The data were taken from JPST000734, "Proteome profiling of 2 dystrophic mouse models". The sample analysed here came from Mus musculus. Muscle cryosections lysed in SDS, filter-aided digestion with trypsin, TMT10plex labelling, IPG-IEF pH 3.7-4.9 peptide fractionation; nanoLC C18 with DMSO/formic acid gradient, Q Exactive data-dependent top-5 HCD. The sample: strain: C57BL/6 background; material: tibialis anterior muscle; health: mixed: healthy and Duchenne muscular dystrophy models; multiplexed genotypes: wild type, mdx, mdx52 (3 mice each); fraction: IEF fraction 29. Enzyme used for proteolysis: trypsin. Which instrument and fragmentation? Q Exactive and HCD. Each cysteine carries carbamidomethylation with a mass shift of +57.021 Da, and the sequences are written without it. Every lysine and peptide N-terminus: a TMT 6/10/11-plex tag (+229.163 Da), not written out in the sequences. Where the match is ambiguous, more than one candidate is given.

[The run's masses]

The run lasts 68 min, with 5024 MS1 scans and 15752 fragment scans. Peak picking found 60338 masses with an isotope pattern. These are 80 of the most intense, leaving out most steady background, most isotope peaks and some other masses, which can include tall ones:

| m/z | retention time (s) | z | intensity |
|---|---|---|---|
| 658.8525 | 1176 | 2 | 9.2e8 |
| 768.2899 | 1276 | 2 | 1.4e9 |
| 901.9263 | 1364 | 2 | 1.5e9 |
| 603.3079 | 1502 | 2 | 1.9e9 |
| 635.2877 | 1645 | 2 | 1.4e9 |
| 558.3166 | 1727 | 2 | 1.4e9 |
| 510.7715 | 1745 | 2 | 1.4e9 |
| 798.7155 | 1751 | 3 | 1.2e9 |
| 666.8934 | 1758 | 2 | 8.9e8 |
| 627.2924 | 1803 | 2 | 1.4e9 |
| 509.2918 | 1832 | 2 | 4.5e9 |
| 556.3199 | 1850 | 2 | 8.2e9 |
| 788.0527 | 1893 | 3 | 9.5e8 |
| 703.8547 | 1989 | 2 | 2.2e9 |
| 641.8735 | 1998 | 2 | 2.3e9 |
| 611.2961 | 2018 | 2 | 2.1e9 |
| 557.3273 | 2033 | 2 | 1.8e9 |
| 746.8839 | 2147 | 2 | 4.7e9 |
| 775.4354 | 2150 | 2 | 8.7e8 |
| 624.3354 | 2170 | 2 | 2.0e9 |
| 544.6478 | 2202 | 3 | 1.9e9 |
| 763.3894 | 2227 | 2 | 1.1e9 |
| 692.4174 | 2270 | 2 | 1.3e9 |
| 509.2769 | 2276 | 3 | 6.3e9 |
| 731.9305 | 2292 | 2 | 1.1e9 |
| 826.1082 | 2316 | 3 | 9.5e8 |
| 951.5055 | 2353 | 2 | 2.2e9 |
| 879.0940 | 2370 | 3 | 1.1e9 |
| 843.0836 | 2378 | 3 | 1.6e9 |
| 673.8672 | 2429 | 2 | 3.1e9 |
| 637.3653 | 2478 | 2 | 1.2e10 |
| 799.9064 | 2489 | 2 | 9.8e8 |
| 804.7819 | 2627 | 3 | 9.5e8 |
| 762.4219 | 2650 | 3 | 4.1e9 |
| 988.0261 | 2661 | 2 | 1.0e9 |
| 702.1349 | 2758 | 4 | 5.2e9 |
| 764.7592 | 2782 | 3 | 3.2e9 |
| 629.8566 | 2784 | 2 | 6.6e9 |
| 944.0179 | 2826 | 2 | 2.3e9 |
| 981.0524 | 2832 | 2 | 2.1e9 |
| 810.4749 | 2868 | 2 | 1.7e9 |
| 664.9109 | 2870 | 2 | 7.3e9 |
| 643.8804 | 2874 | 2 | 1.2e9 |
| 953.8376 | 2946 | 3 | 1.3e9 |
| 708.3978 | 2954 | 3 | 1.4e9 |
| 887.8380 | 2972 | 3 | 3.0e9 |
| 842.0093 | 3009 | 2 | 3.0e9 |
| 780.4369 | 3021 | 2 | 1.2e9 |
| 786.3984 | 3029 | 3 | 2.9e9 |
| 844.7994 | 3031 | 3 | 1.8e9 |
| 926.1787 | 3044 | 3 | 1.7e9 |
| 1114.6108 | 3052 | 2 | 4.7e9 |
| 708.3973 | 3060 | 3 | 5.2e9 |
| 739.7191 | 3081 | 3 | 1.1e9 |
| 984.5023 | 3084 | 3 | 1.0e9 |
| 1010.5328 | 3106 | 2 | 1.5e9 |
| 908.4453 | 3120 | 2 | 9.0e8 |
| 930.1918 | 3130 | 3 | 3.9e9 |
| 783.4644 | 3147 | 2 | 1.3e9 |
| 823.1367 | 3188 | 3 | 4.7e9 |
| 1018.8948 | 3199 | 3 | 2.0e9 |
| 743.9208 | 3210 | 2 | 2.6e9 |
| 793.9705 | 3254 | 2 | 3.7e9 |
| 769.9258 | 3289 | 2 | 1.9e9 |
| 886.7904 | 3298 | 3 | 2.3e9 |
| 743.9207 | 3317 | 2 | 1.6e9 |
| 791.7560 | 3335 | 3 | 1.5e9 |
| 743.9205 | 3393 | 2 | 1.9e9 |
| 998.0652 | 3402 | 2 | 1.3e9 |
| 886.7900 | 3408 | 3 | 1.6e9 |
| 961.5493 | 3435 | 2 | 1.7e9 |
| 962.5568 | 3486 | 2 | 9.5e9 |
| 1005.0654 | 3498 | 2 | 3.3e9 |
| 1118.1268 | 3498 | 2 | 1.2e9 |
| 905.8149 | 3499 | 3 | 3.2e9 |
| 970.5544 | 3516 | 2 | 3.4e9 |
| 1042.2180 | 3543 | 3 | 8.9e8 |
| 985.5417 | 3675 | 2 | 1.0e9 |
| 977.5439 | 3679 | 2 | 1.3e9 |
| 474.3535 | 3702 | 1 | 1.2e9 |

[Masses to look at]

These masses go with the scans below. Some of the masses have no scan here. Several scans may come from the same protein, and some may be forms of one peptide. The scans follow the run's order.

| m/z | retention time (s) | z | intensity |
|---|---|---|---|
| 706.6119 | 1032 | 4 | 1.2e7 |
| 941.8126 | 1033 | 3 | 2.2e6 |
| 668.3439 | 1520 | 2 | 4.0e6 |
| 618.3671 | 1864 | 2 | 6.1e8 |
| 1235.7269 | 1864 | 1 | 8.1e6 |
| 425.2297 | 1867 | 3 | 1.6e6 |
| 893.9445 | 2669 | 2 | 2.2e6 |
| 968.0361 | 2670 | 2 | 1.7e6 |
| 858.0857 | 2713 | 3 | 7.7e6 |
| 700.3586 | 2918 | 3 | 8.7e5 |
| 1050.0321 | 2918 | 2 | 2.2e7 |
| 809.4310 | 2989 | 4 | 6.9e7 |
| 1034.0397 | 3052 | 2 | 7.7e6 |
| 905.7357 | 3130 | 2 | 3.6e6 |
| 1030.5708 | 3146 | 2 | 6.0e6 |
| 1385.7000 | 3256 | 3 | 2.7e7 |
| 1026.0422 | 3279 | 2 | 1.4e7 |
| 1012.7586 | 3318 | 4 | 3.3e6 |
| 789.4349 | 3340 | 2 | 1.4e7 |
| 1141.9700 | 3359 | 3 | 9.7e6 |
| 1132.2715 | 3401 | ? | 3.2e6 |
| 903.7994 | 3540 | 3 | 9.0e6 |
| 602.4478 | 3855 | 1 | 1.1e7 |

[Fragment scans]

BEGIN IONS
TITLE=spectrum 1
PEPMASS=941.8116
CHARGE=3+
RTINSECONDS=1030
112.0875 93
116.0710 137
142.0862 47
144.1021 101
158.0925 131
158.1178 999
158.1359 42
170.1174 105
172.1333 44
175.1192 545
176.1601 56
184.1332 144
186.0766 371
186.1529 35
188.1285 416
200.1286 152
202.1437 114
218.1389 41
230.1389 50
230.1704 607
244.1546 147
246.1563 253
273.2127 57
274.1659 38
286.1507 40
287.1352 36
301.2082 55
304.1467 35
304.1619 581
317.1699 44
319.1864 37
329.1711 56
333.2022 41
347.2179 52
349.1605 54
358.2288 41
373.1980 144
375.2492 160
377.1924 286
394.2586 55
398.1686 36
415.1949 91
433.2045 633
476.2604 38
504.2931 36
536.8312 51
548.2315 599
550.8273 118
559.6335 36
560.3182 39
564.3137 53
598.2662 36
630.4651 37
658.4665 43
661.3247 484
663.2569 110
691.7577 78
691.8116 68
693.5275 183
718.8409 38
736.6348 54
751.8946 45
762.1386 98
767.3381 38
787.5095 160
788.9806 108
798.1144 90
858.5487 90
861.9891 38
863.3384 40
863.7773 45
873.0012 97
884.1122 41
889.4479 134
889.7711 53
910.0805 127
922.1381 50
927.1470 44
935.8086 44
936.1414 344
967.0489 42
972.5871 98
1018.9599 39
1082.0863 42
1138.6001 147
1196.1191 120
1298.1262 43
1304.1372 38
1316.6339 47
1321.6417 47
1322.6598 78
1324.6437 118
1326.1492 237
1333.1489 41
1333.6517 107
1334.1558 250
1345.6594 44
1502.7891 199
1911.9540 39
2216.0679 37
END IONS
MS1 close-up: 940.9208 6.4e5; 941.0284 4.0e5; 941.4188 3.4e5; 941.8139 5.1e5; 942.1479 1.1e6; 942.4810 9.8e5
Annotation: 175.1192 -> y1 | 304.1619 -> y2 | 433.2045 -> y3 | 548.2315 -> y4 | 663.2569 -> y5 | 863.3384 -> y7 | 1321.6417 -> y9 | 661.3247 -> y9 2+ | 718.8409 -> y10 2+ | 1018.9599 -> y16 2+ | 301.2082 -> b1 | 658.4665 -> b2 | 787.5095 -> b3 | 394.2586 -> b3 2+ | 858.5487 -> b4 | 972.5871 -> b5 | 550.8273 -> b6 2+ | 1502.7891 -> b10 | 751.8946 -> b10 2+ | 1138.6001 -> b15 2+ | 1196.1191 -> b16 2+ | 158.0925 -> y1-NH3 | 286.1507 -> y2-H2O | 287.1352 -> y2-NH3 | 415.1949 -> y3-H2O | 1316.6339 -> b18-NH3 2+ | 273.2127 -> a1 | 630.4651 -> a2 | 935.8086 -> parent-H2O 3+ | 936.1414 -> parent-NH3 3+ | 112.0875 -> immonium R-NH3 | 230.1704 -> cleaved tag
Interpretation: AKEANQGTEDTKAEDDEER
ID confidence: near certain
From: Kelch-like protein 40 (Klhl40, Q9D783)

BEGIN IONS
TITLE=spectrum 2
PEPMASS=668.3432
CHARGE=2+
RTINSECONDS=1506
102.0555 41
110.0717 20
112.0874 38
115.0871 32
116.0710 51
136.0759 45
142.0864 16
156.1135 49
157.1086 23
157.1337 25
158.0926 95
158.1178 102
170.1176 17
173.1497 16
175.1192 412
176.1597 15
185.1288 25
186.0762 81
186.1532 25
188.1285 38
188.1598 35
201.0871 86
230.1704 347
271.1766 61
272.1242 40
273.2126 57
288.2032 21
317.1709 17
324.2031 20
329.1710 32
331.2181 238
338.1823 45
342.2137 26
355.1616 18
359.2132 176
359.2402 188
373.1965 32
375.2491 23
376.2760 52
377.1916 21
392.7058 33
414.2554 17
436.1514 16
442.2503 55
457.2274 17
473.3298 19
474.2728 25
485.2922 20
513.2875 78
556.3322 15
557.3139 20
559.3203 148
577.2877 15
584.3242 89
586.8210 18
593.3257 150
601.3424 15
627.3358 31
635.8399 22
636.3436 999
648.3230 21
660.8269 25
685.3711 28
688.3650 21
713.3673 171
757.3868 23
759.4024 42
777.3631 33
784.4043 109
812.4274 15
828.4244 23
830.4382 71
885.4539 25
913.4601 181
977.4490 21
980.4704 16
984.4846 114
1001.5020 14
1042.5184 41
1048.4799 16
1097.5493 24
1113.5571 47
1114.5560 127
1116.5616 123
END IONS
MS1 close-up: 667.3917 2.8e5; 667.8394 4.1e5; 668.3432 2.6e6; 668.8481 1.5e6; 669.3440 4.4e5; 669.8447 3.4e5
Annotation: 175.1192 -> y1 | 288.2032 -> y2 | 359.2402 -> y3 | 559.3203 -> y5 | 688.3650 -> y6 | 759.4024 -> y7 | 830.4382 -> y8 | 359.2132 -> b1 | 577.2877 -> b3 | 648.3230 -> b4 | 777.3631 -> b5 | 977.4490 -> b7 | 1048.4799 -> b8 | 157.1086 -> y1-H2O | 158.0926 -> y1-NH3 | 271.1766 -> y2-NH3 | 342.2137 -> y3-NH3 | 812.4274 -> y8-H2O | 442.2503 -> b2-CH4SO | 513.2875 -> b3-CH4SO | 584.3242 -> b4-CH4SO | 713.3673 -> b5-CH4SO | 784.4043 -> b6-CH4SO | 984.4846 -> b8-CH4SO | 331.2181 -> a1 | 636.3436 -> parent-CH4SO 2+ | 272.1242 -> internal-AAE | 102.0555 -> immonium E | 112.0874 -> immonium R-NH3 | 230.1704 -> cleaved tag
Interpretation: EM(+15.99)AAEAEALR
ID confidence: near certain
From: Bis(5'-adenosyl)-triphosphatase (Fhit, O89106)

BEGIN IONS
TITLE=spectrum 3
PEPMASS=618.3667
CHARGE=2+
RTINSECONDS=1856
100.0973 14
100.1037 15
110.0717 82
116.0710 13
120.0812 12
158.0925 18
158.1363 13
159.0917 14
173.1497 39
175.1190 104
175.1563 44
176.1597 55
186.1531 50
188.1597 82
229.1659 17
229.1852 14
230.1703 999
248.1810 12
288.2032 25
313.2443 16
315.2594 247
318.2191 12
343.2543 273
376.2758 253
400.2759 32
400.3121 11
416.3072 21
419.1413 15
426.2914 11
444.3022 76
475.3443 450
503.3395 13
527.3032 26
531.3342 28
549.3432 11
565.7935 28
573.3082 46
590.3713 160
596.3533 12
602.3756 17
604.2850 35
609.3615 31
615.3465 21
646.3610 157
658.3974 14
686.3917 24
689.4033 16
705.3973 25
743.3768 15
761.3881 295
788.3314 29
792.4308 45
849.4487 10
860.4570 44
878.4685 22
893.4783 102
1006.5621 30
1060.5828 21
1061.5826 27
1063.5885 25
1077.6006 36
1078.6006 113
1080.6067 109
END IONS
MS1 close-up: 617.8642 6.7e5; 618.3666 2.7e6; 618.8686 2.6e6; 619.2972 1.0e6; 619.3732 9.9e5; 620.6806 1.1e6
Annotation: 376.2758 -> y1 | 475.3443 -> y2 | 590.3713 -> y3 | 705.3973 -> y4 | 792.4308 -> y5 | 893.4783 -> y6 | 343.2543 -> b1 | 444.3022 -> b2 | 531.3342 -> b3 | 646.3610 -> b4 | 761.3881 -> b5 | 860.4570 -> b6 | 426.2914 -> b2-H2O | 743.3768 -> b5-H2O | 315.2594 -> a1 | 416.3072 -> a2 | 503.3395 -> a3 | 609.3615 -> parent-H2O 2+ | 419.1413 -> internal-TSDD | 230.1703 -> cleaved tag
Interpretation: LTSDDVK
ID confidence: near certain
From: Small ribosomal subunit protein uS15 (Rps13, P62301)

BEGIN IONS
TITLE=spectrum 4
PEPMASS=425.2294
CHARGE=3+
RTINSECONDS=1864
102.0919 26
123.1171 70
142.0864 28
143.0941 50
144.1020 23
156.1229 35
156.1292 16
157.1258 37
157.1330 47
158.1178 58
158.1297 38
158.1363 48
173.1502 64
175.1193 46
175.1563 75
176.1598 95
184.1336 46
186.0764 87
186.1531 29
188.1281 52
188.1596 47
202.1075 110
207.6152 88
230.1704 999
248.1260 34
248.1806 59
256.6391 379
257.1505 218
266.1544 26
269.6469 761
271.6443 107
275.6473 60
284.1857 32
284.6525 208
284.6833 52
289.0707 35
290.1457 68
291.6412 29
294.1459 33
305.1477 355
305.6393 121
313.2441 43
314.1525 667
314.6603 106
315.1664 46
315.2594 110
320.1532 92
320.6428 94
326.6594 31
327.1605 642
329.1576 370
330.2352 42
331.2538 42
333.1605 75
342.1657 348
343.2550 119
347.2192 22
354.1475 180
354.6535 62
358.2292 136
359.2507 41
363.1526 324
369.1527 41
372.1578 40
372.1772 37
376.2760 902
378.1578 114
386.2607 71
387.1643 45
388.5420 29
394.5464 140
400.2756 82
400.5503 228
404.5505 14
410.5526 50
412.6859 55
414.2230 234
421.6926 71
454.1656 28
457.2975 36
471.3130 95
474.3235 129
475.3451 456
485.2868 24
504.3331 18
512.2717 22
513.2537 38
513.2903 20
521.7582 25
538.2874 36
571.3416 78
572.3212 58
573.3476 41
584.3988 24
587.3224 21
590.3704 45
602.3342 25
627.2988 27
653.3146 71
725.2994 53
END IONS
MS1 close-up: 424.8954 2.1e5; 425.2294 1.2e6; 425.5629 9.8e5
Annotation: 376.2760 -> y1 | 475.3451 -> y2 | 314.6603 -> y3 2+ | 372.1772 -> y4 2+ | 343.2550 -> b1 | 359.2507 -> y1-NH3 | 315.2594 -> a1 | 230.1704 -> cleaved tag
Interpretation: LTSDDVK, carrying a calcium ion in place of two protons (+37.947 Da) at an undetermined site
ID confidence: toss-up
From: Small ribosomal subunit protein uS15 (Rps13, P62301), if the peptide is right

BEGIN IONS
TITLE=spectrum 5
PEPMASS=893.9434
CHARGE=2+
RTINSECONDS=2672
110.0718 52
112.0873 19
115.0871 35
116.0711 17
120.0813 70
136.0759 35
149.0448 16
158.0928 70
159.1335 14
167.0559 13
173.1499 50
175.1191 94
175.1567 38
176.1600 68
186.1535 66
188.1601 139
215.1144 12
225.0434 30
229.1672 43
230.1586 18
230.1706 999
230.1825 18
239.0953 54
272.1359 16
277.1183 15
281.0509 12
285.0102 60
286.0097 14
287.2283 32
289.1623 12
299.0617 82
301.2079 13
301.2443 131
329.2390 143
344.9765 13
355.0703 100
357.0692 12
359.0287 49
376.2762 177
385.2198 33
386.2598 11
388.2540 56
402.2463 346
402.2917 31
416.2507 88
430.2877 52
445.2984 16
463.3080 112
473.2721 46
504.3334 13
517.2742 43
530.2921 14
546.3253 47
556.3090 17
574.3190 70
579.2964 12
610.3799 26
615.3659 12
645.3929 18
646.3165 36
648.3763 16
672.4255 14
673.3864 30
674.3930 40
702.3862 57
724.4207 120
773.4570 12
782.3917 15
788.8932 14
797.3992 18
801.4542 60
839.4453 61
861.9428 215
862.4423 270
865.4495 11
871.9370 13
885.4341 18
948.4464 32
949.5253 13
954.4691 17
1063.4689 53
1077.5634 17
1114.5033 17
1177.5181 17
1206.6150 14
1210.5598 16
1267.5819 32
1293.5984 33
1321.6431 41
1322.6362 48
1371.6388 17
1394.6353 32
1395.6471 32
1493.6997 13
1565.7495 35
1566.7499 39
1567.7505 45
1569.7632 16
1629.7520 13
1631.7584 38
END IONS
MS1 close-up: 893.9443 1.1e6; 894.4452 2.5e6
Annotation: 376.2762 -> y1 | 463.3080 -> y2 | 610.3799 -> y3 | 724.4207 -> y4 | 839.4453 -> y5 | 954.4691 -> y6 | 1114.5033 -> y7 | 1371.6388 -> y10 | 416.2507 -> b1 | 473.2721 -> b2 | 574.3190 -> b3 | 673.3864 -> b4 | 948.4464 -> b6 | 1063.4689 -> b7 | 1177.5181 -> b8 | 445.2984 -> y2-H2O | 556.3090 -> b3-H2O | 388.2540 -> a1 | 546.3253 -> a3 | 645.3929 -> a4 | 885.4341 -> parent-NH3 2+ | 120.0813 -> immonium F | 230.1706 -> cleaved tag
Interpretation: WGTVCDDNFSK
ID confidence: near certain
From: Scavenger receptor cysteine-rich type 1 protein M130 (Cd163, Q2VLH6)

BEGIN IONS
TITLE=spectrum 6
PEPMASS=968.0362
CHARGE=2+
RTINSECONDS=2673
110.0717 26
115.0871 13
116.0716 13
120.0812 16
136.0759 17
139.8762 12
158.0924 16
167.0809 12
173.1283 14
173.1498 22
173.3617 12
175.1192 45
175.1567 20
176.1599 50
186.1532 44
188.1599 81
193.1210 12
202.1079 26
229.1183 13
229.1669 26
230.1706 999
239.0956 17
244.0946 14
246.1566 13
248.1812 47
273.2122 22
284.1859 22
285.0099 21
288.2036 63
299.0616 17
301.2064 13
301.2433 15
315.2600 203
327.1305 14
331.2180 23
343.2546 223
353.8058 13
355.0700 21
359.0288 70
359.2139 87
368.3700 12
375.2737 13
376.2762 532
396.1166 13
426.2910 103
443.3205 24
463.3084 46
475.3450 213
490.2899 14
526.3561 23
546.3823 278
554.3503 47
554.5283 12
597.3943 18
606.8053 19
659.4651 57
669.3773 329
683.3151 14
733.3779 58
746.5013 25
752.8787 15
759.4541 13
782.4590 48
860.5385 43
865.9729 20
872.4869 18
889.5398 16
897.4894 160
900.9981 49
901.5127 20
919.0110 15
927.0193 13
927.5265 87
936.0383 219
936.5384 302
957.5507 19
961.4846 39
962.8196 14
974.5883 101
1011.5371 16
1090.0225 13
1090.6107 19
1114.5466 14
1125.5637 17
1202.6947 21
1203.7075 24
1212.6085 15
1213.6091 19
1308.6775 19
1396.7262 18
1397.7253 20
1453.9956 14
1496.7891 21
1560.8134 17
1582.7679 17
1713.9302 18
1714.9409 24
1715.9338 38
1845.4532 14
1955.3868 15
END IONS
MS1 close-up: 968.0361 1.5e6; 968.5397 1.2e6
Annotation: 376.2762 -> y1 | 475.3450 -> y2 | 546.3823 -> y3 | 659.4651 -> y4 | 746.5013 -> y5 | 860.5385 -> y6 | 974.5883 -> y7 | 1202.6947 -> y9 | 343.2546 -> b1 | 490.2899 -> b2 | 733.3779 -> b4 | 961.4846 -> b6 | 957.5507 -> y7-NH3 | 426.2910 -> b2-CH4SO | 554.3503 -> b3-CH4SO | 669.3773 -> b4-CH4SO | 782.4590 -> b5-CH4SO | 897.4894 -> b6-CH4SO | 1011.5371 -> b7-CH4SO | 1212.6085 -> b9-CH4SO | 1396.7262 -> b11-CH4SO | 315.2600 -> a1 | 936.0383 -> parent-CH4SO 2+ | 230.1706 -> cleaved tag | 936.5384 -> parent-CH4SO 2+ M+1 | 1203.7075 -> y9 M+1 | 1213.6091 -> b9-CH4SO M+1 | 1397.7253 -> b11-CH4SO M+1
Interpretation: LM(+15.99)QDLDNNSIAVK
ID confidence: near certain
From: Pericentriolar material 1 protein (Pcm1, Q9R0L6)

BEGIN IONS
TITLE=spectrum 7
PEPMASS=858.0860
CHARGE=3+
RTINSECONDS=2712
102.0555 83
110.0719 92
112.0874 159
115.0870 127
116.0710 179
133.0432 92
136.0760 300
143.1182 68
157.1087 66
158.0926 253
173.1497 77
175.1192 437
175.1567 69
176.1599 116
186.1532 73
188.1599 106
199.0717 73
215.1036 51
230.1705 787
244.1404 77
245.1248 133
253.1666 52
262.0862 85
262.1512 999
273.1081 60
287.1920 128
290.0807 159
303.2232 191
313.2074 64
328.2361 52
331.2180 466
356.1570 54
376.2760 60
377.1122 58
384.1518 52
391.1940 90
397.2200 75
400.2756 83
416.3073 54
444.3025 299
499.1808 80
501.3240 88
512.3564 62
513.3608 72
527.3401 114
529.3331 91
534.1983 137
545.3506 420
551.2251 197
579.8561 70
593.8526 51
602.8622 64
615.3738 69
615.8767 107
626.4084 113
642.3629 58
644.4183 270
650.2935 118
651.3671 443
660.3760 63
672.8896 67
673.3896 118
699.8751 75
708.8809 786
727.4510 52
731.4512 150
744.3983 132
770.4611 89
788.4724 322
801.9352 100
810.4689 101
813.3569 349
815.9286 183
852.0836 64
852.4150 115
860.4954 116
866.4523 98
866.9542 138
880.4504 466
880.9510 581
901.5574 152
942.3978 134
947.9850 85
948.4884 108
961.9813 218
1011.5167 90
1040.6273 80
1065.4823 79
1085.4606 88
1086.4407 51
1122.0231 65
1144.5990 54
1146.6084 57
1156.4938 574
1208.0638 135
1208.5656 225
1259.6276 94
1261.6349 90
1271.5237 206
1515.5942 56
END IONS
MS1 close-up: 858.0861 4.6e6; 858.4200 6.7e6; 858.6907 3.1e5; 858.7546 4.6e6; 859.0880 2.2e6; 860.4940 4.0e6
Annotation: 175.1192 -> y1 | 262.1512 -> y2 | 391.1940 -> y3 | 551.2251 -> y4 | 650.2935 -> y5 | 813.3569 -> y6 | 942.3978 -> y7 | 1085.4606 -> y8 | 1156.4938 -> y9 | 1271.5237 -> y10 | 1515.5942 -> y12 | 331.2180 -> b1 | 444.3025 -> b2 | 545.3506 -> b3 | 644.4183 -> b4 | 731.4512 -> b5 | 788.4724 -> b6 | 901.5574 -> b7 | 529.3331 -> b8 2+ | 593.8526 -> b9 2+ | 651.3671 -> b10 2+ | 708.8809 -> b11 2+ | 744.3983 -> b12 2+ | 815.9286 -> b13 2+ | 880.4504 -> b14 2+ | 961.9813 -> b15 2+ | 1011.5167 -> b16 2+ | 157.1087 -> y1-H2O | 158.0926 -> y1-NH3 | 244.1404 -> y2-H2O | 245.1248 -> y2-NH3 | 534.1983 -> y4-NH3 | 527.3401 -> b3-H2O | 626.4084 -> b4-H2O | 770.4611 -> b6-H2O | 1040.6273 -> b8-NH3 | 642.3629 -> b10-H2O 2+ | 699.8751 -> b11-H2O 2+ | 303.2232 -> a1 | 416.3073 -> a2 | 852.0836 -> parent-H2O 3+ | 852.4150 -> parent-NH3 3+ | 215.1036 -> internal-AE(+14.02) | 262.0862 -> internal-CE-CO | 273.1081 -> internal-E(+14.02)E | 290.0807 -> internal-CE | 377.1122 -> internal-CES | 102.0555 -> immonium E | 112.0874 -> immonium R-NH3 | 133.0432 -> immonium C(cam) | 136.0760 -> immonium Y | 230.1705 -> cleaved tag | 880.9510 -> b14 2+ M+1
Interpretation: TLTVSGLREDDAE(+14.02)EYVCESR
ID confidence: very likely
From: Obscurin (Obscn, A2AAJ9)

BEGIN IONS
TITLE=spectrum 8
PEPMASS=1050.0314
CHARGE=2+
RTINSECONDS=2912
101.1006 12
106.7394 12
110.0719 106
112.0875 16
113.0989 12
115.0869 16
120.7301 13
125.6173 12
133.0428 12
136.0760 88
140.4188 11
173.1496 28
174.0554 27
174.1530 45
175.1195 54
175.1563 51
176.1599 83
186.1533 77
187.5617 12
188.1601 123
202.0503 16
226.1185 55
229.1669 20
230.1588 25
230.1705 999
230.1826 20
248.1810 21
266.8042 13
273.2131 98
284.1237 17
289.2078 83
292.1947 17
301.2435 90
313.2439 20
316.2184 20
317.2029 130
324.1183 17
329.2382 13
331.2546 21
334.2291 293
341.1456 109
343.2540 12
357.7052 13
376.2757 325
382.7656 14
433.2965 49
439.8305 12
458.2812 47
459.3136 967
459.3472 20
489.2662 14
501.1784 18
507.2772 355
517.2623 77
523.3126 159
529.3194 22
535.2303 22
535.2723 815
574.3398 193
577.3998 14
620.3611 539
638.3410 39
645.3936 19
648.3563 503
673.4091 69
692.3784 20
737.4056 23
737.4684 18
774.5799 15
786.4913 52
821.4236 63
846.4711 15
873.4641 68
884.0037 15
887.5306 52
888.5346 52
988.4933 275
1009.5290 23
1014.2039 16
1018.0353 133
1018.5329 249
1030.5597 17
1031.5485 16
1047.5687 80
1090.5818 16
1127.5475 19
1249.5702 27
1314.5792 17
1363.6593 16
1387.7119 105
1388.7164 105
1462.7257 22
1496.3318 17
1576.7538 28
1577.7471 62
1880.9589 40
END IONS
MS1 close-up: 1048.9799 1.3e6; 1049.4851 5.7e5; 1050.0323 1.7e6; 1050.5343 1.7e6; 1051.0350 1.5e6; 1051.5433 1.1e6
Annotation: 376.2757 -> y1 | 523.3126 -> y2 | 638.3410 -> y3 | 737.4056 -> y4 | 317.2029 -> b1 | 535.2723 -> b2 | 648.3563 -> b3 | 873.4641 -> b5 | 988.4933 -> b6 | 1249.5702 -> b8 | 1576.7538 -> b11 | 459.3136 -> y2-CH4SO | 574.3398 -> y3-CH4SO | 673.4091 -> y4-CH4SO | 786.4913 -> y5-CH4SO | 1047.5687 -> y7-CH4SO | 1387.7119 -> y10-CH4SO | 517.2623 -> b2-H2O | 289.2078 -> a1 | 507.2772 -> a2 | 620.3611 -> a3 | 1018.0353 -> parent-CH4SO 2+ | 341.1456 -> internal-PQD | 501.1784 -> internal-PQDC | 133.0428 -> immonium C(cam) | 230.1705 -> cleaved tag | 1018.5329 -> parent-CH4SO 2+ M+1 | 1388.7164 -> y10-CH4SO M+1
Interpretation: SW(+31.99)LPQDCTLVDM(+15.99)K
ID confidence: very likely
From: Bifunctional phosphoribosylaminoimidazole carboxylase/phosphoribosylaminoimidazole succinocarboxamide synthetase (Paics, Q9DCL9)

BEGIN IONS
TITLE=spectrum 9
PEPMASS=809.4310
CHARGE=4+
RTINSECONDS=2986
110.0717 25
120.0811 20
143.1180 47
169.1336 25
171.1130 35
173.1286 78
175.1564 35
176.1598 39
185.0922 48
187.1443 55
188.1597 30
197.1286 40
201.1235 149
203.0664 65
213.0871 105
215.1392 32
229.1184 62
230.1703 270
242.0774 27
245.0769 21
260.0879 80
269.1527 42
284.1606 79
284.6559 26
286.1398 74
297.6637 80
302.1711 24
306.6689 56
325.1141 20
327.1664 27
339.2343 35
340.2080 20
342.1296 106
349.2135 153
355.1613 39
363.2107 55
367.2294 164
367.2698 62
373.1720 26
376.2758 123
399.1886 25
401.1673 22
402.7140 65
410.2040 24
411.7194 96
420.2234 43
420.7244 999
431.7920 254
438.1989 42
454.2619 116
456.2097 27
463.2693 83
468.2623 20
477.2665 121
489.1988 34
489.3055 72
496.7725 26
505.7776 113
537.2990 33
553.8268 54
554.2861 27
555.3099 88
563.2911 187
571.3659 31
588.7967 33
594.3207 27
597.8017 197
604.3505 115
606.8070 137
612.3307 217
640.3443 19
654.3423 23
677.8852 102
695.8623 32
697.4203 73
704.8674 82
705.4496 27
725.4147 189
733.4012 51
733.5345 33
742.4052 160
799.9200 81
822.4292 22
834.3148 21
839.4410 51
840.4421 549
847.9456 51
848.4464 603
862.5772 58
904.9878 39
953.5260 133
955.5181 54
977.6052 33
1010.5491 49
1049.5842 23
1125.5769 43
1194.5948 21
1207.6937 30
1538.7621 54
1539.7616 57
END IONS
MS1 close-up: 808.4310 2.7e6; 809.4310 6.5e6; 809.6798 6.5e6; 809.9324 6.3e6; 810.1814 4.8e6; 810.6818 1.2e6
Annotation: 376.2758 -> y1 | 733.5345 -> y2 | 367.2698 -> y2 2+ | 862.5772 -> y3 | 431.7920 -> y3 2+ | 977.6052 -> y4 | 489.3055 -> y4 2+ | 553.8268 -> y5 2+ | 1207.6937 -> y6 | 604.3505 -> y6 2+ | 677.8852 -> y7 2+ | 742.4052 -> y8 2+ | 799.9200 -> y9 2+ | 848.4464 -> y10 2+ | 904.9878 -> y11 2+ | 955.5181 -> y12 2+ | 367.2294 -> b1 | 454.2619 -> b2 | 555.3099 -> b3 | 612.3307 -> b4 | 306.6689 -> b4 2+ | 725.4147 -> b5 | 363.2107 -> b5 2+ | 840.4421 -> b6 | 420.7244 -> b6 2+ | 953.5260 -> b7 | 477.2665 -> b7 2+ | 1010.5491 -> b8 | 505.7776 -> b8 2+ | 1125.5769 -> b9 | 563.2911 -> b9 2+ | 606.8070 -> b10 2+ | 733.4012 -> y8-H2O 2+ | 839.4410 -> y10-H2O 2+ | 537.2990 -> b3-H2O | 269.1527 -> b3-H2O 2+ | 594.3207 -> b4-H2O | 297.6637 -> b4-H2O 2+ | 822.4292 -> b6-H2O | 411.7194 -> b6-H2O 2+ | 468.2623 -> b7-H2O 2+ | 496.7725 -> b8-H2O 2+ | 554.2861 -> b9-H2O 2+ | 1194.5948 -> b10-H2O | 597.8017 -> b10-H2O 2+ | 654.3423 -> b11-H2O 2+ | 704.8674 -> b12-H2O 2+ | 339.2343 -> a1 | 697.4203 -> a5 | 143.1180 -> internal-GI-CO | 171.1130 -> internal-GI | 173.1286 -> internal-SL-CO | 185.0922 -> internal-PD-CO | 187.1443 -> internal-LT-CO | 197.1286 -> internal-LT-H2O | 201.1235 -> internal-SL | 203.0664 -> internal-DS | 213.0871 -> internal-PD | 215.1392 -> internal-LT | 229.1184 -> internal-ID | 242.0774 -> internal-GDS-H2O | 245.0769 -> internal-DE | 260.0879 -> internal-GDS | 284.1606 -> internal-SLT-H2O | 286.1398 -> internal-GID | 302.1711 -> internal-SLT | 342.1296 -> internal-PDE | 373.1720 -> internal-IGDS | 401.1673 -> internal-DIGD | 489.1988 -> internal-PDEF | 110.0717 -> immonium H | 120.0811 -> immonium F | 230.1703 -> cleaved tag
Interpretation: HSTGIDIGDSLTIPDEFTEDEKK
ID confidence: near certain
From: Mitochondrial adenyl nucleotide antiporter SLC25A24 (Slc25a24, Q8BMD8)

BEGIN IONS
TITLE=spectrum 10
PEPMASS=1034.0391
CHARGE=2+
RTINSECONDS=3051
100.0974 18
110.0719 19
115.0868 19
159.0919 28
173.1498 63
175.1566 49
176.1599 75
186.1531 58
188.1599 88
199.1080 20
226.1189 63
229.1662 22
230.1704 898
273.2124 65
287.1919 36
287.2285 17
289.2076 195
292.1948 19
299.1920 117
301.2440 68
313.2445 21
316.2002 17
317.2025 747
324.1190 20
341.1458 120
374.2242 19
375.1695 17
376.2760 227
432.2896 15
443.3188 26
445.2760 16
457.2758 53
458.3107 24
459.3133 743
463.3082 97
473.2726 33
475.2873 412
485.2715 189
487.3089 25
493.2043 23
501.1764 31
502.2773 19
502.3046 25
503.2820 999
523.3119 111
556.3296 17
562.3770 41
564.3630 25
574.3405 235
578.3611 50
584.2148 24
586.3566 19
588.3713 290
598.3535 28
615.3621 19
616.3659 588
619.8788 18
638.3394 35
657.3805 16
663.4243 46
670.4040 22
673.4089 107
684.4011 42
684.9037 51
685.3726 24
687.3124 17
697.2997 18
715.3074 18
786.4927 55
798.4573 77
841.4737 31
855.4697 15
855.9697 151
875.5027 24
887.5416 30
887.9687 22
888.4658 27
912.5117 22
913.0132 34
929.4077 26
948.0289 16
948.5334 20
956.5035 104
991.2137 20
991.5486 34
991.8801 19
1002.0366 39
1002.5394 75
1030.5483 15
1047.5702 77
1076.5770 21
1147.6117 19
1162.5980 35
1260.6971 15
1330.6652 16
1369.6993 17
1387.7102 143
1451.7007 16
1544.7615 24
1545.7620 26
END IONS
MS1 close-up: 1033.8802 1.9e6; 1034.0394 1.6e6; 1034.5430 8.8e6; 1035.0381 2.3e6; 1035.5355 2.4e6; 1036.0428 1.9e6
Compared with scan 8, this peptide measures about 31.98 Da lighter. The peaks in common include scan 8's b1, y1, y2 and y3. Moved by the same mass: scan 8's b2 to 503.2820, b3 to 616.3659, b5 to 841.4737, b6 to 956.5035, b11 to 1544.7615.
Annotation: 376.2760 -> y1 | 523.3119 -> y2 | 638.3394 -> y3 | 1451.7007 -> y10 | 317.2025 -> b1 | 503.2820 -> b2 | 616.3659 -> b3 | 841.4737 -> b5 | 956.5035 -> b6 | 1330.6652 -> b9 | 1544.7615 -> b11 | 459.3133 -> y2-CH4SO | 574.3405 -> y3-CH4SO | 673.4089 -> y4-CH4SO | 786.4927 -> y5-CH4SO | 887.5416 -> y6-CH4SO | 1047.5702 -> y7-CH4SO | 1162.5980 -> y8-CH4SO | 1387.7102 -> y10-CH4SO | 485.2715 -> b2-H2O | 598.3535 -> b3-H2O | 289.2076 -> a1 | 475.2873 -> a2 | 588.3713 -> a3 | 1002.0366 -> parent-CH4SO 2+ | 226.1189 -> internal-PQ | 341.1458 -> internal-PQD | 375.1695 -> internal-CTL | 501.1764 -> internal-PQDC | 715.3074 -> internal-PQDCTL | 159.0919 -> immonium W | 230.1704 -> cleaved tag | 1002.5394 -> parent-CH4SO 2+ M+1 | 1545.7620 -> b11 M+1
Interpretation: SWLPQDCTLVDM(+15.99)K
ID confidence: near certain
From: Bifunctional phosphoribosylaminoimidazole carboxylase/phosphoribosylaminoimidazole succinocarboxamide synthetase (Paics, Q9DCL9)

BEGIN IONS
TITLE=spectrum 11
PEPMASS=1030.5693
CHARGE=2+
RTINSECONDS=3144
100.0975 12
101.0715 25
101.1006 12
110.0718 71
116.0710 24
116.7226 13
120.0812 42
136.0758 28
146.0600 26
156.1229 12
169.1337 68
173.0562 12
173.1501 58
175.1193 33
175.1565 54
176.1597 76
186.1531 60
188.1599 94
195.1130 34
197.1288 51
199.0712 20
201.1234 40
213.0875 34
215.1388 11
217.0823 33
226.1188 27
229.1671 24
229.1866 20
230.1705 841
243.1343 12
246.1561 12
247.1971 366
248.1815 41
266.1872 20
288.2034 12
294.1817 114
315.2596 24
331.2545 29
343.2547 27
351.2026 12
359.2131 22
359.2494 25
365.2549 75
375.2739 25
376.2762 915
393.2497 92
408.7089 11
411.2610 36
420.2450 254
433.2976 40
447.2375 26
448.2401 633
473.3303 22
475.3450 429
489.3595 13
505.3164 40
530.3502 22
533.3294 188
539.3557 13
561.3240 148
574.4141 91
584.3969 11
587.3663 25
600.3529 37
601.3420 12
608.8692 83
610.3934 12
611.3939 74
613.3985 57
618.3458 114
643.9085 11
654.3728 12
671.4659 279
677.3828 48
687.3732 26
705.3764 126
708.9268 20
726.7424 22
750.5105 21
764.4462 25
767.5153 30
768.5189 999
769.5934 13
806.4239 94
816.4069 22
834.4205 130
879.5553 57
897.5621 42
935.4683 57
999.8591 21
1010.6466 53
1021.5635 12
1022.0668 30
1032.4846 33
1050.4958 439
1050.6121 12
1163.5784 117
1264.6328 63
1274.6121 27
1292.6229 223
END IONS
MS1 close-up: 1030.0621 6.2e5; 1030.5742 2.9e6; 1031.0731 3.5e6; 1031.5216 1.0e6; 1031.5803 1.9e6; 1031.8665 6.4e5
Annotation: 376.2762 -> y1 | 475.3450 -> y2 | 574.4141 -> y3 | 671.4659 -> y4 | 768.5189 -> y5 | 897.5621 -> y6 | 1010.6466 -> y7 | 448.2401 -> b1 | 561.3240 -> b2 | 618.3458 -> b3 | 705.3764 -> b4 | 834.4205 -> b5 | 935.4683 -> b6 | 1050.4958 -> b7 | 1163.5784 -> b8 | 1292.6229 -> b9 | 359.2494 -> y1-NH3 | 879.5553 -> y6-H2O | 687.3732 -> b4-H2O | 816.4069 -> b5-H2O | 1032.4846 -> b7-H2O | 1274.6121 -> b9-H2O | 420.2450 -> a1 | 533.3294 -> a2 | 677.3828 -> a4 | 806.4239 -> a5 | 1264.6328 -> a9 | 1021.5635 -> parent-H2O 2+ | 1022.0668 -> parent-NH3 2+ | 169.1337 -> internal-PV-CO | 195.1130 -> internal-PP | 197.1288 -> internal-PV | 199.0712 -> internal-SE-H2O | 215.1388 -> internal-LE-CO | 217.0823 -> internal-SE | 243.1343 -> internal-LE | 294.1817 -> internal-PPV | 393.2497 -> internal-PPVV | 230.1705 -> cleaved tag
Interpretation: W(+31.99)IGSETDLEPPVVK
ID confidence: very likely
From: Protein phosphatase 1 regulatory subunit 12A (Ppp1r12a, Q9DBR7)

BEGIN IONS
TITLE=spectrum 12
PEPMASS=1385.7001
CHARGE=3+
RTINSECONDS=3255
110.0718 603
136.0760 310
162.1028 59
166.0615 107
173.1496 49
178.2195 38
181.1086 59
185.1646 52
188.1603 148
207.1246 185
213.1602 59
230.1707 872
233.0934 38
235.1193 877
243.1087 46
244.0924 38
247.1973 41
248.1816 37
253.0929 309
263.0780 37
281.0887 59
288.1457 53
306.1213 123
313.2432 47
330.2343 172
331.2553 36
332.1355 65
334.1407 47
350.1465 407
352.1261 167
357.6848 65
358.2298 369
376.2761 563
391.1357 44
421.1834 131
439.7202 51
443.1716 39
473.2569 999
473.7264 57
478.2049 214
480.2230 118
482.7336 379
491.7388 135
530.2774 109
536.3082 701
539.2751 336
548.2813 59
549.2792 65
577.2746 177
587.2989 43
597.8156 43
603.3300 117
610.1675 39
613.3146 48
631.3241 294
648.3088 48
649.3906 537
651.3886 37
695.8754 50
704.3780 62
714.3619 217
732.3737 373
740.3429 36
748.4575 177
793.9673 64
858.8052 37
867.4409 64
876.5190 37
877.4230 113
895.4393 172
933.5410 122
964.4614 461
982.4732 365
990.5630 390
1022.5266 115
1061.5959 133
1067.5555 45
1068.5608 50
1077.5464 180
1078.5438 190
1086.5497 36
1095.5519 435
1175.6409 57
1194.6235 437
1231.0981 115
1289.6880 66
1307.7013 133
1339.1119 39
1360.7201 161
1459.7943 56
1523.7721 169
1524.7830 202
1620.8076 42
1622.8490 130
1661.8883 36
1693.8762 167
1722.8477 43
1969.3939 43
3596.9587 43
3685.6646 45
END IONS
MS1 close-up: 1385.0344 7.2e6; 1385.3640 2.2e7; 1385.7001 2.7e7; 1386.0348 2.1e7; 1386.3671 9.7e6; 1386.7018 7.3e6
Annotation: 376.2761 -> y1 | 536.3082 -> y2 | 649.3906 -> y3 | 748.4575 -> y4 | 876.5190 -> y5 | 933.5410 -> y6 | 990.5630 -> y7 | 1061.5959 -> y8 | 1175.6409 -> y9 | 1289.6880 -> y10 | 1360.7201 -> y11 | 1459.7943 -> y12 | 358.2298 -> b1 | 473.2569 -> b2 | 530.2774 -> b3 | 631.3241 -> b4 | 732.3737 -> b5 | 895.4393 -> b6 | 982.4732 -> b7 | 1095.5519 -> b8 | 1194.6235 -> b9 | 1307.7013 -> b10 | 1523.7721 -> b12 | 1622.8490 -> b13 | 1693.8762 -> b14 | 1620.8076 -> y29-H2O 2+ | 613.3146 -> b4-H2O | 714.3619 -> b5-H2O | 877.4230 -> b6-H2O | 964.4614 -> b7-H2O | 1077.5464 -> b8-H2O | 330.2343 -> a1 | 603.3300 -> a4 | 704.3780 -> a5 | 867.4409 -> a6 | 1067.5555 -> a8 | 185.1646 -> internal-LV-CO | 207.1246 -> internal-PH-CO | 213.1602 -> internal-LV | 235.1193 -> internal-PH | 243.1087 -> internal-NAG | 244.0924 -> internal-DAG | 253.0929 -> internal-HD | 350.1465 -> internal-PHD | 421.1834 -> internal-APHD | 478.2049 -> internal-PHDAG | 577.2746 -> internal-PHDAGV | 110.0718 -> immonium H | 136.0760 -> immonium Y | 230.1707 -> cleaved tag | 1068.5608 -> a8 M+1 | 1078.5438 -> b8-H2O M+1 | 1524.7830 -> b12 M+1
Interpretation: QDGTTYSLVLTDVAPHDAGVYTCVANNAGGQVLCK via the M+2 peak
ID confidence: near certain
From: Obscurin (Obscn, A2AAJ9)

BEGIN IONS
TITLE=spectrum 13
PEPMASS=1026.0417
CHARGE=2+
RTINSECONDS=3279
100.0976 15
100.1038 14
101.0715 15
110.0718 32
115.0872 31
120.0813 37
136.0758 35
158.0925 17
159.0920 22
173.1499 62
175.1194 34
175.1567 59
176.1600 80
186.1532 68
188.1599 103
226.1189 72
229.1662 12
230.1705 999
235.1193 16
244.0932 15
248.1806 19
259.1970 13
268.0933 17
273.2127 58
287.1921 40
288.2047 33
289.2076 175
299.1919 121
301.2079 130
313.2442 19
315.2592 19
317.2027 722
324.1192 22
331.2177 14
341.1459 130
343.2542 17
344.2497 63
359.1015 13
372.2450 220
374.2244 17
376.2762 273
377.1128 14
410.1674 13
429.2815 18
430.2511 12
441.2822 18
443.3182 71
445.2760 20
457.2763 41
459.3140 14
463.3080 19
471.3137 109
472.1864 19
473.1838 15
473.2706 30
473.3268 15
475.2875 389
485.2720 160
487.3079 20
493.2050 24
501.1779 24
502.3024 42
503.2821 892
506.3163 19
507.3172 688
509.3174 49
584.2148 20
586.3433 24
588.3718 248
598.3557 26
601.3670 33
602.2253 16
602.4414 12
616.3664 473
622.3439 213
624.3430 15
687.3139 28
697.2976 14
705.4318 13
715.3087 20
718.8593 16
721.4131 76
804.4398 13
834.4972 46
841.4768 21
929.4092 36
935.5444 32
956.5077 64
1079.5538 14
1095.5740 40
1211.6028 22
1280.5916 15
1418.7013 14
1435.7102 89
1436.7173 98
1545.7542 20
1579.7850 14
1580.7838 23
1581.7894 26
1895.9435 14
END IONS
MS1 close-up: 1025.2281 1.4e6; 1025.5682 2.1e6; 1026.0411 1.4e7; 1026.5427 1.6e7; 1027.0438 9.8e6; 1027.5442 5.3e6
Compared with scan 10, the neutral mass is about 15.99 Da lighter. The peaks in common include that scan's b1, b2, b3, b5, b6 and y1. Moved by the same mass: that scan's y2 to 507.3172, y3 to 622.3439, y10 to 1435.7102.
Annotation: 376.2762 -> y1 | 507.3172 -> y2 | 622.3439 -> y3 | 721.4131 -> y4 | 834.4972 -> y5 | 935.5444 -> y6 | 1095.5740 -> y7 | 1435.7102 -> y10 | 317.2027 -> b1 | 503.2821 -> b2 | 616.3664 -> b3 | 841.4768 -> b5 | 956.5077 -> b6 | 485.2720 -> b2-H2O | 598.3557 -> b3-H2O | 289.2076 -> a1 | 475.2875 -> a2 | 588.3718 -> a3 | 226.1189 -> internal-PQ | 244.0932 -> internal-QD | 341.1459 -> internal-PQD | 359.1015 -> internal-DCT-H2O | 377.1128 -> internal-DCT | 501.1779 -> internal-PQDC | 602.2253 -> internal-PQDCT | 715.3087 -> internal-PQDCTL | 101.0715 -> immonium Q | 159.0920 -> immonium W | 230.1705 -> cleaved tag | 1436.7173 -> y10 M+1
Interpretation: SWLPQDCTLVDMK
ID confidence: near certain
From: Bifunctional phosphoribosylaminoimidazole carboxylase/phosphoribosylaminoimidazole succinocarboxamide synthetase (Paics, Q9DCL9)

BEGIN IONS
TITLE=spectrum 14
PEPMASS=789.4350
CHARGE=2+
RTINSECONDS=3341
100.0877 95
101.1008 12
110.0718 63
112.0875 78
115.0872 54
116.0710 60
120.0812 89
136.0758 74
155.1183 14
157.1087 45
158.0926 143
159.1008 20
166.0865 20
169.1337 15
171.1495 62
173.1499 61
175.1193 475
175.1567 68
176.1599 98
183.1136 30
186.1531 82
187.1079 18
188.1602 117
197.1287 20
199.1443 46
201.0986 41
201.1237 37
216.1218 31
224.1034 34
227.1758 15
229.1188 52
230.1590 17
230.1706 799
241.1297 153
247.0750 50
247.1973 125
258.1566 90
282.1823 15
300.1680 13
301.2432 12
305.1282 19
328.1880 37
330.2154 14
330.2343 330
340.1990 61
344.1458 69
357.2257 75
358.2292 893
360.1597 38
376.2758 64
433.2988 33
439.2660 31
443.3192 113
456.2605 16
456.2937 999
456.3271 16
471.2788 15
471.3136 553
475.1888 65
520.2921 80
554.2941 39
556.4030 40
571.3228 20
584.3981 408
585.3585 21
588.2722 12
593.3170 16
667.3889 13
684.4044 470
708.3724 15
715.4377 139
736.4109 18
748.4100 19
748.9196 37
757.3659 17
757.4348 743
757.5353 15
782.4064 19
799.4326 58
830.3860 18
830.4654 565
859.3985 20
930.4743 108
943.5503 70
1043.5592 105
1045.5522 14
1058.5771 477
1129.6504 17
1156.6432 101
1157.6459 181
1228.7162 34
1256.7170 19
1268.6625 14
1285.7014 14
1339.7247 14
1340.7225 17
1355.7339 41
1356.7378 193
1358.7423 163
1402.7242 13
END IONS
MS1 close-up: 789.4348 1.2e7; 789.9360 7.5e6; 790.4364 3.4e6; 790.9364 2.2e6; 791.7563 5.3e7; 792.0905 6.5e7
Annotation: 175.1193 -> y1 | 520.2921 -> y4 | 748.4100 -> y6 | 358.2292 -> b1 | 471.3136 -> b2 | 584.3981 -> b3 | 715.4377 -> b4 | 830.4654 -> b5 | 943.5503 -> b6 | 1058.5771 -> b7 | 1157.6459 -> b8 | 1256.7170 -> b9 | 157.1087 -> y1-H2O | 158.0926 -> y1-NH3 | 258.1566 -> y2-CH4SO | 305.1282 -> y2-NH3 | 357.2257 -> y3-CH4SO | 456.2937 -> y4-CH4SO | 571.3228 -> y5-CH4SO | 684.4044 -> y6-CH4SO | 799.4326 -> y7-CH4SO | 930.4743 -> y8-CH4SO | 1043.5592 -> y9-CH4SO | 1156.6432 -> y10-CH4SO | 330.2343 -> a1 | 443.3192 -> a2 | 556.4030 -> a3 | 1129.6504 -> a8 | 1228.7162 -> a9 | 757.4348 -> parent-CH4SO 2+ | 171.1495 -> internal-VV-CO | 199.1443 -> internal-VV | 201.1237 -> internal-DL-CO | 227.1758 -> internal-LL | 229.1188 -> internal-DL | 247.0750 -> internal-MD | 328.1880 -> internal-LDV | 344.1458 -> internal-DLD | 360.1597 -> internal-LMD | 475.1888 -> internal-MDLD | 112.0875 -> immonium R-NH3 | 230.1706 -> cleaved tag
Interpretation: QLLMDLDVVM(+15.99)R
ID confidence: near certain
From: Dual specificity mitogen-activated protein kinase kinase 4 (Map2k4, P47809)

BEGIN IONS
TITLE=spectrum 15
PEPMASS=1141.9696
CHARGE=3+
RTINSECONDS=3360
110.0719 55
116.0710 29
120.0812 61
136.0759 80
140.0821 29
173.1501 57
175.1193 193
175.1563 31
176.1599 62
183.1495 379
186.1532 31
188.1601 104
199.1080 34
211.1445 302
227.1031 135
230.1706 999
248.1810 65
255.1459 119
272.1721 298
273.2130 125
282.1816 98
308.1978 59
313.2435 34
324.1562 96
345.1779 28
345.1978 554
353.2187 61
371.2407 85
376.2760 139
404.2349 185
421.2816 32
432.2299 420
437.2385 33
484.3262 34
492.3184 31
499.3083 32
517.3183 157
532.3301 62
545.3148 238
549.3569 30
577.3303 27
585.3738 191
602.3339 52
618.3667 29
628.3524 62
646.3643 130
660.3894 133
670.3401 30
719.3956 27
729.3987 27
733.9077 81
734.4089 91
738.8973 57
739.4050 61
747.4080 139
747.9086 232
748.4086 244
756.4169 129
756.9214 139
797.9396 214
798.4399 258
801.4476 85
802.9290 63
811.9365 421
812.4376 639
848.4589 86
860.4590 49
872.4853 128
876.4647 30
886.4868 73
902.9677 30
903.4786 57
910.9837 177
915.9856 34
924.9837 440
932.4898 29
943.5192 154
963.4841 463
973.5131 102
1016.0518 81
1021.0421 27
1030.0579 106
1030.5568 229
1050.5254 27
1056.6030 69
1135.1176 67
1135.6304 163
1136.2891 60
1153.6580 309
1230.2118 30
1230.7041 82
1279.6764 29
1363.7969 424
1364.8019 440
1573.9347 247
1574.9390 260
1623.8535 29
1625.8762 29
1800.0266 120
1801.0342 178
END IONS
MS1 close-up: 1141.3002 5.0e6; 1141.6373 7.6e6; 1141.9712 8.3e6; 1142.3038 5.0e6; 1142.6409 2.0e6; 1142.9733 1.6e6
Annotation: 175.1193 -> y1 | 272.1721 -> y2 | 371.2407 -> y3 | 484.3262 -> y4 | 585.3738 -> y5 | 801.4476 -> y7 | 872.4853 -> y8 | 943.5192 -> y9 | 1056.6030 -> y10 | 1153.6580 -> y11 | 577.3303 -> y11 2+ | 1363.7969 -> y13 | 1573.9347 -> y15 | 1800.0266 -> y17 | 1230.2118 -> y21 2+ | 345.1978 -> b1 | 432.2299 -> b2 | 545.3148 -> b3 | 646.3643 -> b4 | 747.4080 -> b5 | 848.4589 -> b6 | 963.4841 -> b7 | 1050.5254 -> b8 | 747.9086 -> b10 2+ | 811.9365 -> b11 2+ | 860.4590 -> b12 2+ | 924.9837 -> b13 2+ | 973.5131 -> b14 2+ | 1030.0579 -> b15 2+ | 1135.1176 -> b17 2+ | 255.1459 -> y2-NH3 | 628.3524 -> b4-H2O | 729.3987 -> b5-H2O | 738.8973 -> b10-H2O 2+ | 802.9290 -> b11-H2O 2+ | 915.9856 -> b13-H2O 2+ | 1021.0421 -> b15-H2O 2+ | 404.2349 -> a2 | 517.3183 -> a3 | 618.3667 -> a4 | 1135.6304 -> parent-NH3 3+ | 183.1495 -> internal-PL-CO | 199.1080 -> internal-PE-CO | 211.1445 -> internal-PL | 227.1031 -> internal-PE | 282.1816 -> internal-PLA | 308.1978 -> internal-PLP | 324.1562 -> internal-PEP | 353.2187 -> internal-PLAA | 421.2816 -> internal-PLPL | 437.2385 -> internal-PEPL | 492.3184 -> internal-PLPLA | 532.3301 -> internal-SSK | 660.3894 -> internal-SSKQ | 230.1706 -> cleaved tag | 739.4050 -> b10-H2O 2+ M+1 | 748.4086 -> b10 2+ M+1 | 812.4376 -> b11 2+ M+1 | 1030.5568 -> b15 2+ M+1 | 1230.7041 -> y21 2+ M+1 | 1364.8019 -> y13 M+1 | 1574.9390 -> y15 M+1 | 1801.0342 -> y17 M+1
Interpretation: DSLTTTDSSKQPEPLPLPLAASETLVPR via the M+2 peak
ID confidence: near certain
From: Pericentriolar material 1 protein (Pcm1, Q9R0L6)

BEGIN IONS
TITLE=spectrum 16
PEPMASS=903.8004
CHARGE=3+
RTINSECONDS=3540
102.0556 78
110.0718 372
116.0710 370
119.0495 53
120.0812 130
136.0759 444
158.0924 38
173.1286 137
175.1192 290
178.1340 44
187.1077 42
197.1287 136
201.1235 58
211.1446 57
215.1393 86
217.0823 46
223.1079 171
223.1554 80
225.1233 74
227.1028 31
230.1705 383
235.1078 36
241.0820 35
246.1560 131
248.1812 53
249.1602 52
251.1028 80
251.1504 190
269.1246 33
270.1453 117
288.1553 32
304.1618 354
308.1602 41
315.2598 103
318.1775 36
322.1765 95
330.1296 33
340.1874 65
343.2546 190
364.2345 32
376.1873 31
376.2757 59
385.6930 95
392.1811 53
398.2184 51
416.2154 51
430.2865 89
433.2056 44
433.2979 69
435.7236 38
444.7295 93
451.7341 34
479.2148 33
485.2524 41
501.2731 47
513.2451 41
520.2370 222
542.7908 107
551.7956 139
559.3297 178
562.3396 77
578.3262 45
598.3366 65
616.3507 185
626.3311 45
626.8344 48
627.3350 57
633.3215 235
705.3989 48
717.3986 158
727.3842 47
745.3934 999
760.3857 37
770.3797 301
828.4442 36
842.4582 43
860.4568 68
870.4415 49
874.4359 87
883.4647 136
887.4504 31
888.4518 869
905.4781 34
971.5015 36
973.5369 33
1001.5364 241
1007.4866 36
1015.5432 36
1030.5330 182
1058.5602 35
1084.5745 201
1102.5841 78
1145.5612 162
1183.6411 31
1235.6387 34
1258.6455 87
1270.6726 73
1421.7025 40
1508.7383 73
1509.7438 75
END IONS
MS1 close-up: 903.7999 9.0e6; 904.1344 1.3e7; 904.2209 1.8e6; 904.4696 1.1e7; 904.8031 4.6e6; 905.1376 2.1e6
Annotation: 175.1192 -> y1 | 304.1618 -> y2 | 433.2056 -> y3 | 520.2370 -> y4 | 633.3215 -> y5 | 770.3797 -> y6 | 385.6930 -> y6 2+ | 883.4647 -> y7 | 1030.5330 -> y8 | 1145.5612 -> y9 | 1258.6455 -> y10 | 1421.7025 -> y11 | 1508.7383 -> y12 | 343.2546 -> b1 | 430.2865 -> b2 | 559.3297 -> b3 | 616.3507 -> b4 | 745.3934 -> b5 | 888.4518 -> b6 | 1001.5364 -> b7 | 1102.5841 -> b8 | 158.0924 -> y1-NH3 | 308.1602 -> y5-H2O 2+ | 598.3366 -> b4-H2O | 727.3842 -> b5-H2O | 870.4415 -> b6-H2O | 1084.5745 -> b8-H2O | 1183.6411 -> b9-H2O | 1270.6726 -> b10-H2O | 315.2598 -> a1 | 717.3986 -> a5 | 860.4568 -> a6 | 973.5369 -> a7 | 173.1286 -> internal-TV-CO | 187.1077 -> internal-VS | 197.1287 -> internal-LT-H2O | 201.1235 -> internal-TV | 215.1393 -> internal-LT | 217.0823 -> internal-SE | 223.1079 -> internal-SY-CO | 223.1554 -> internal-LH-CO | 251.1028 -> internal-SY | 251.1504 -> internal-LH | 270.1453 -> internal-TVS-H2O | 288.1553 -> internal-TVS | 330.1296 -> internal-GEE(+14.02) | 364.2345 -> internal-LHL | 376.1873 -> internal-IDF | 392.1811 -> internal-YID | 398.2184 -> internal-FLH | 479.2148 -> internal-SYID | 513.2451 -> internal-DFLH | 102.0556 -> immonium E | 110.0718 -> immonium H | 120.0812 -> immonium F | 136.0759 -> immonium Y | 230.1705 -> cleaved tag | 1509.7438 -> y12 M+1
Interpretation: ISEGEE(+14.02)LTVSYIDFLHLSEER
ID confidence: very likely
From: Histone-lysine N-methyltransferase Smyd1 (Smyd1, P97443)

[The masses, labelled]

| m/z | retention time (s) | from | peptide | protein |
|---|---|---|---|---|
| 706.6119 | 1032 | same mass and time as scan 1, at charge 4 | AKEANQGTEDTKAEDDEER | Klhl40 |
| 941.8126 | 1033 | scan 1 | AKEANQGTEDTKAEDDEER | Klhl40 |
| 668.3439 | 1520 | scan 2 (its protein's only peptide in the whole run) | EM(+15.99)AAEAEALR | Fhit (rests on one peptide) |
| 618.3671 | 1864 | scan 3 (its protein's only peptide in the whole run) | LTSDDVK | Rps13 (rests on one peptide) |
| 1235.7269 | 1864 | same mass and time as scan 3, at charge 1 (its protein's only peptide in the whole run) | LTSDDVK | Rps13 (rests on one peptide) |
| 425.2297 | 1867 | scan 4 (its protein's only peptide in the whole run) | LTSDDVK + a calcium ion in place of two protons (+37.947 Da) (site open) (only a guess) | Rps13, if the peptide is right (rests on one peptide) |
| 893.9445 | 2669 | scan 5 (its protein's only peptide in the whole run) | WGTVCDDNFSK | Cd163 (rests on one peptide) |
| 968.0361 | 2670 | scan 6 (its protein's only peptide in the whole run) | LM(+15.99)QDLDNNSIAVK | Pcm1 (rests on one peptide) |
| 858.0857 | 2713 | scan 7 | TLTVSGLREDDAE(+14.02)EYVCESR | Obscn |
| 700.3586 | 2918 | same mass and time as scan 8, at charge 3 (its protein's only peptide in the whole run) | SW(+31.99)LPQDCTLVDM(+15.99)K | Paics (rests on one peptide) |
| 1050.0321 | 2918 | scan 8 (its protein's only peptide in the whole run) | SW(+31.99)LPQDCTLVDM(+15.99)K | Paics (rests on one peptide) |
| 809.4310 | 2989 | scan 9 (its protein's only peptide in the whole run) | HSTGIDIGDSLTIPDEFTEDEKK | Slc25a24 (rests on one peptide) |
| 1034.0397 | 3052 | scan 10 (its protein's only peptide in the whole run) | SWLPQDCTLVDM(+15.99)K | Paics (rests on one peptide) |
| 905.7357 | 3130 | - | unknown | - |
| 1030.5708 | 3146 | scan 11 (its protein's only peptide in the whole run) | W(+31.99)IGSETDLEPPVVK | Ppp1r12a (rests on one peptide) |
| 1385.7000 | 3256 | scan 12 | QDGTTYSLVLTDVAPHDAGVYTCVANNAGGQVLCK via the M+2 peak | Obscn |
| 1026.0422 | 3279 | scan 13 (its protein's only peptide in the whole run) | SWLPQDCTLVDMK | Paics (rests on one peptide) |
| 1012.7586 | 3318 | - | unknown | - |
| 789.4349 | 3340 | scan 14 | QLLMDLDVVM(+15.99)R | Map2k4 |
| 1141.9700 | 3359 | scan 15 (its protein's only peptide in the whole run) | DSLTTTDSSKQPEPLPLPLAASETLVPR via the M+2 peak | Pcm1 (rests on one peptide) |
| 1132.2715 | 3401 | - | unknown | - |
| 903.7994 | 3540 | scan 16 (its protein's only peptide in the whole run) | ISEGEE(+14.02)LTVSYIDFLHLSEER | Smyd1 (rests on one peptide) |
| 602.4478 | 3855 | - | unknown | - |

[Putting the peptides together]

- Scans 6 and 15: 2 peptides of Pericentriolar material 1 protein (Pcm1, Q9R0L6). These scans cover residues 1687-1699 and 1891-1918 of its 2025 residues.
- Scans 7 and 12: 2 peptides of Obscurin (Obscn, A2AAJ9). These scans cover residues 2297-2316 and 7356-7390 of its 8886 residues.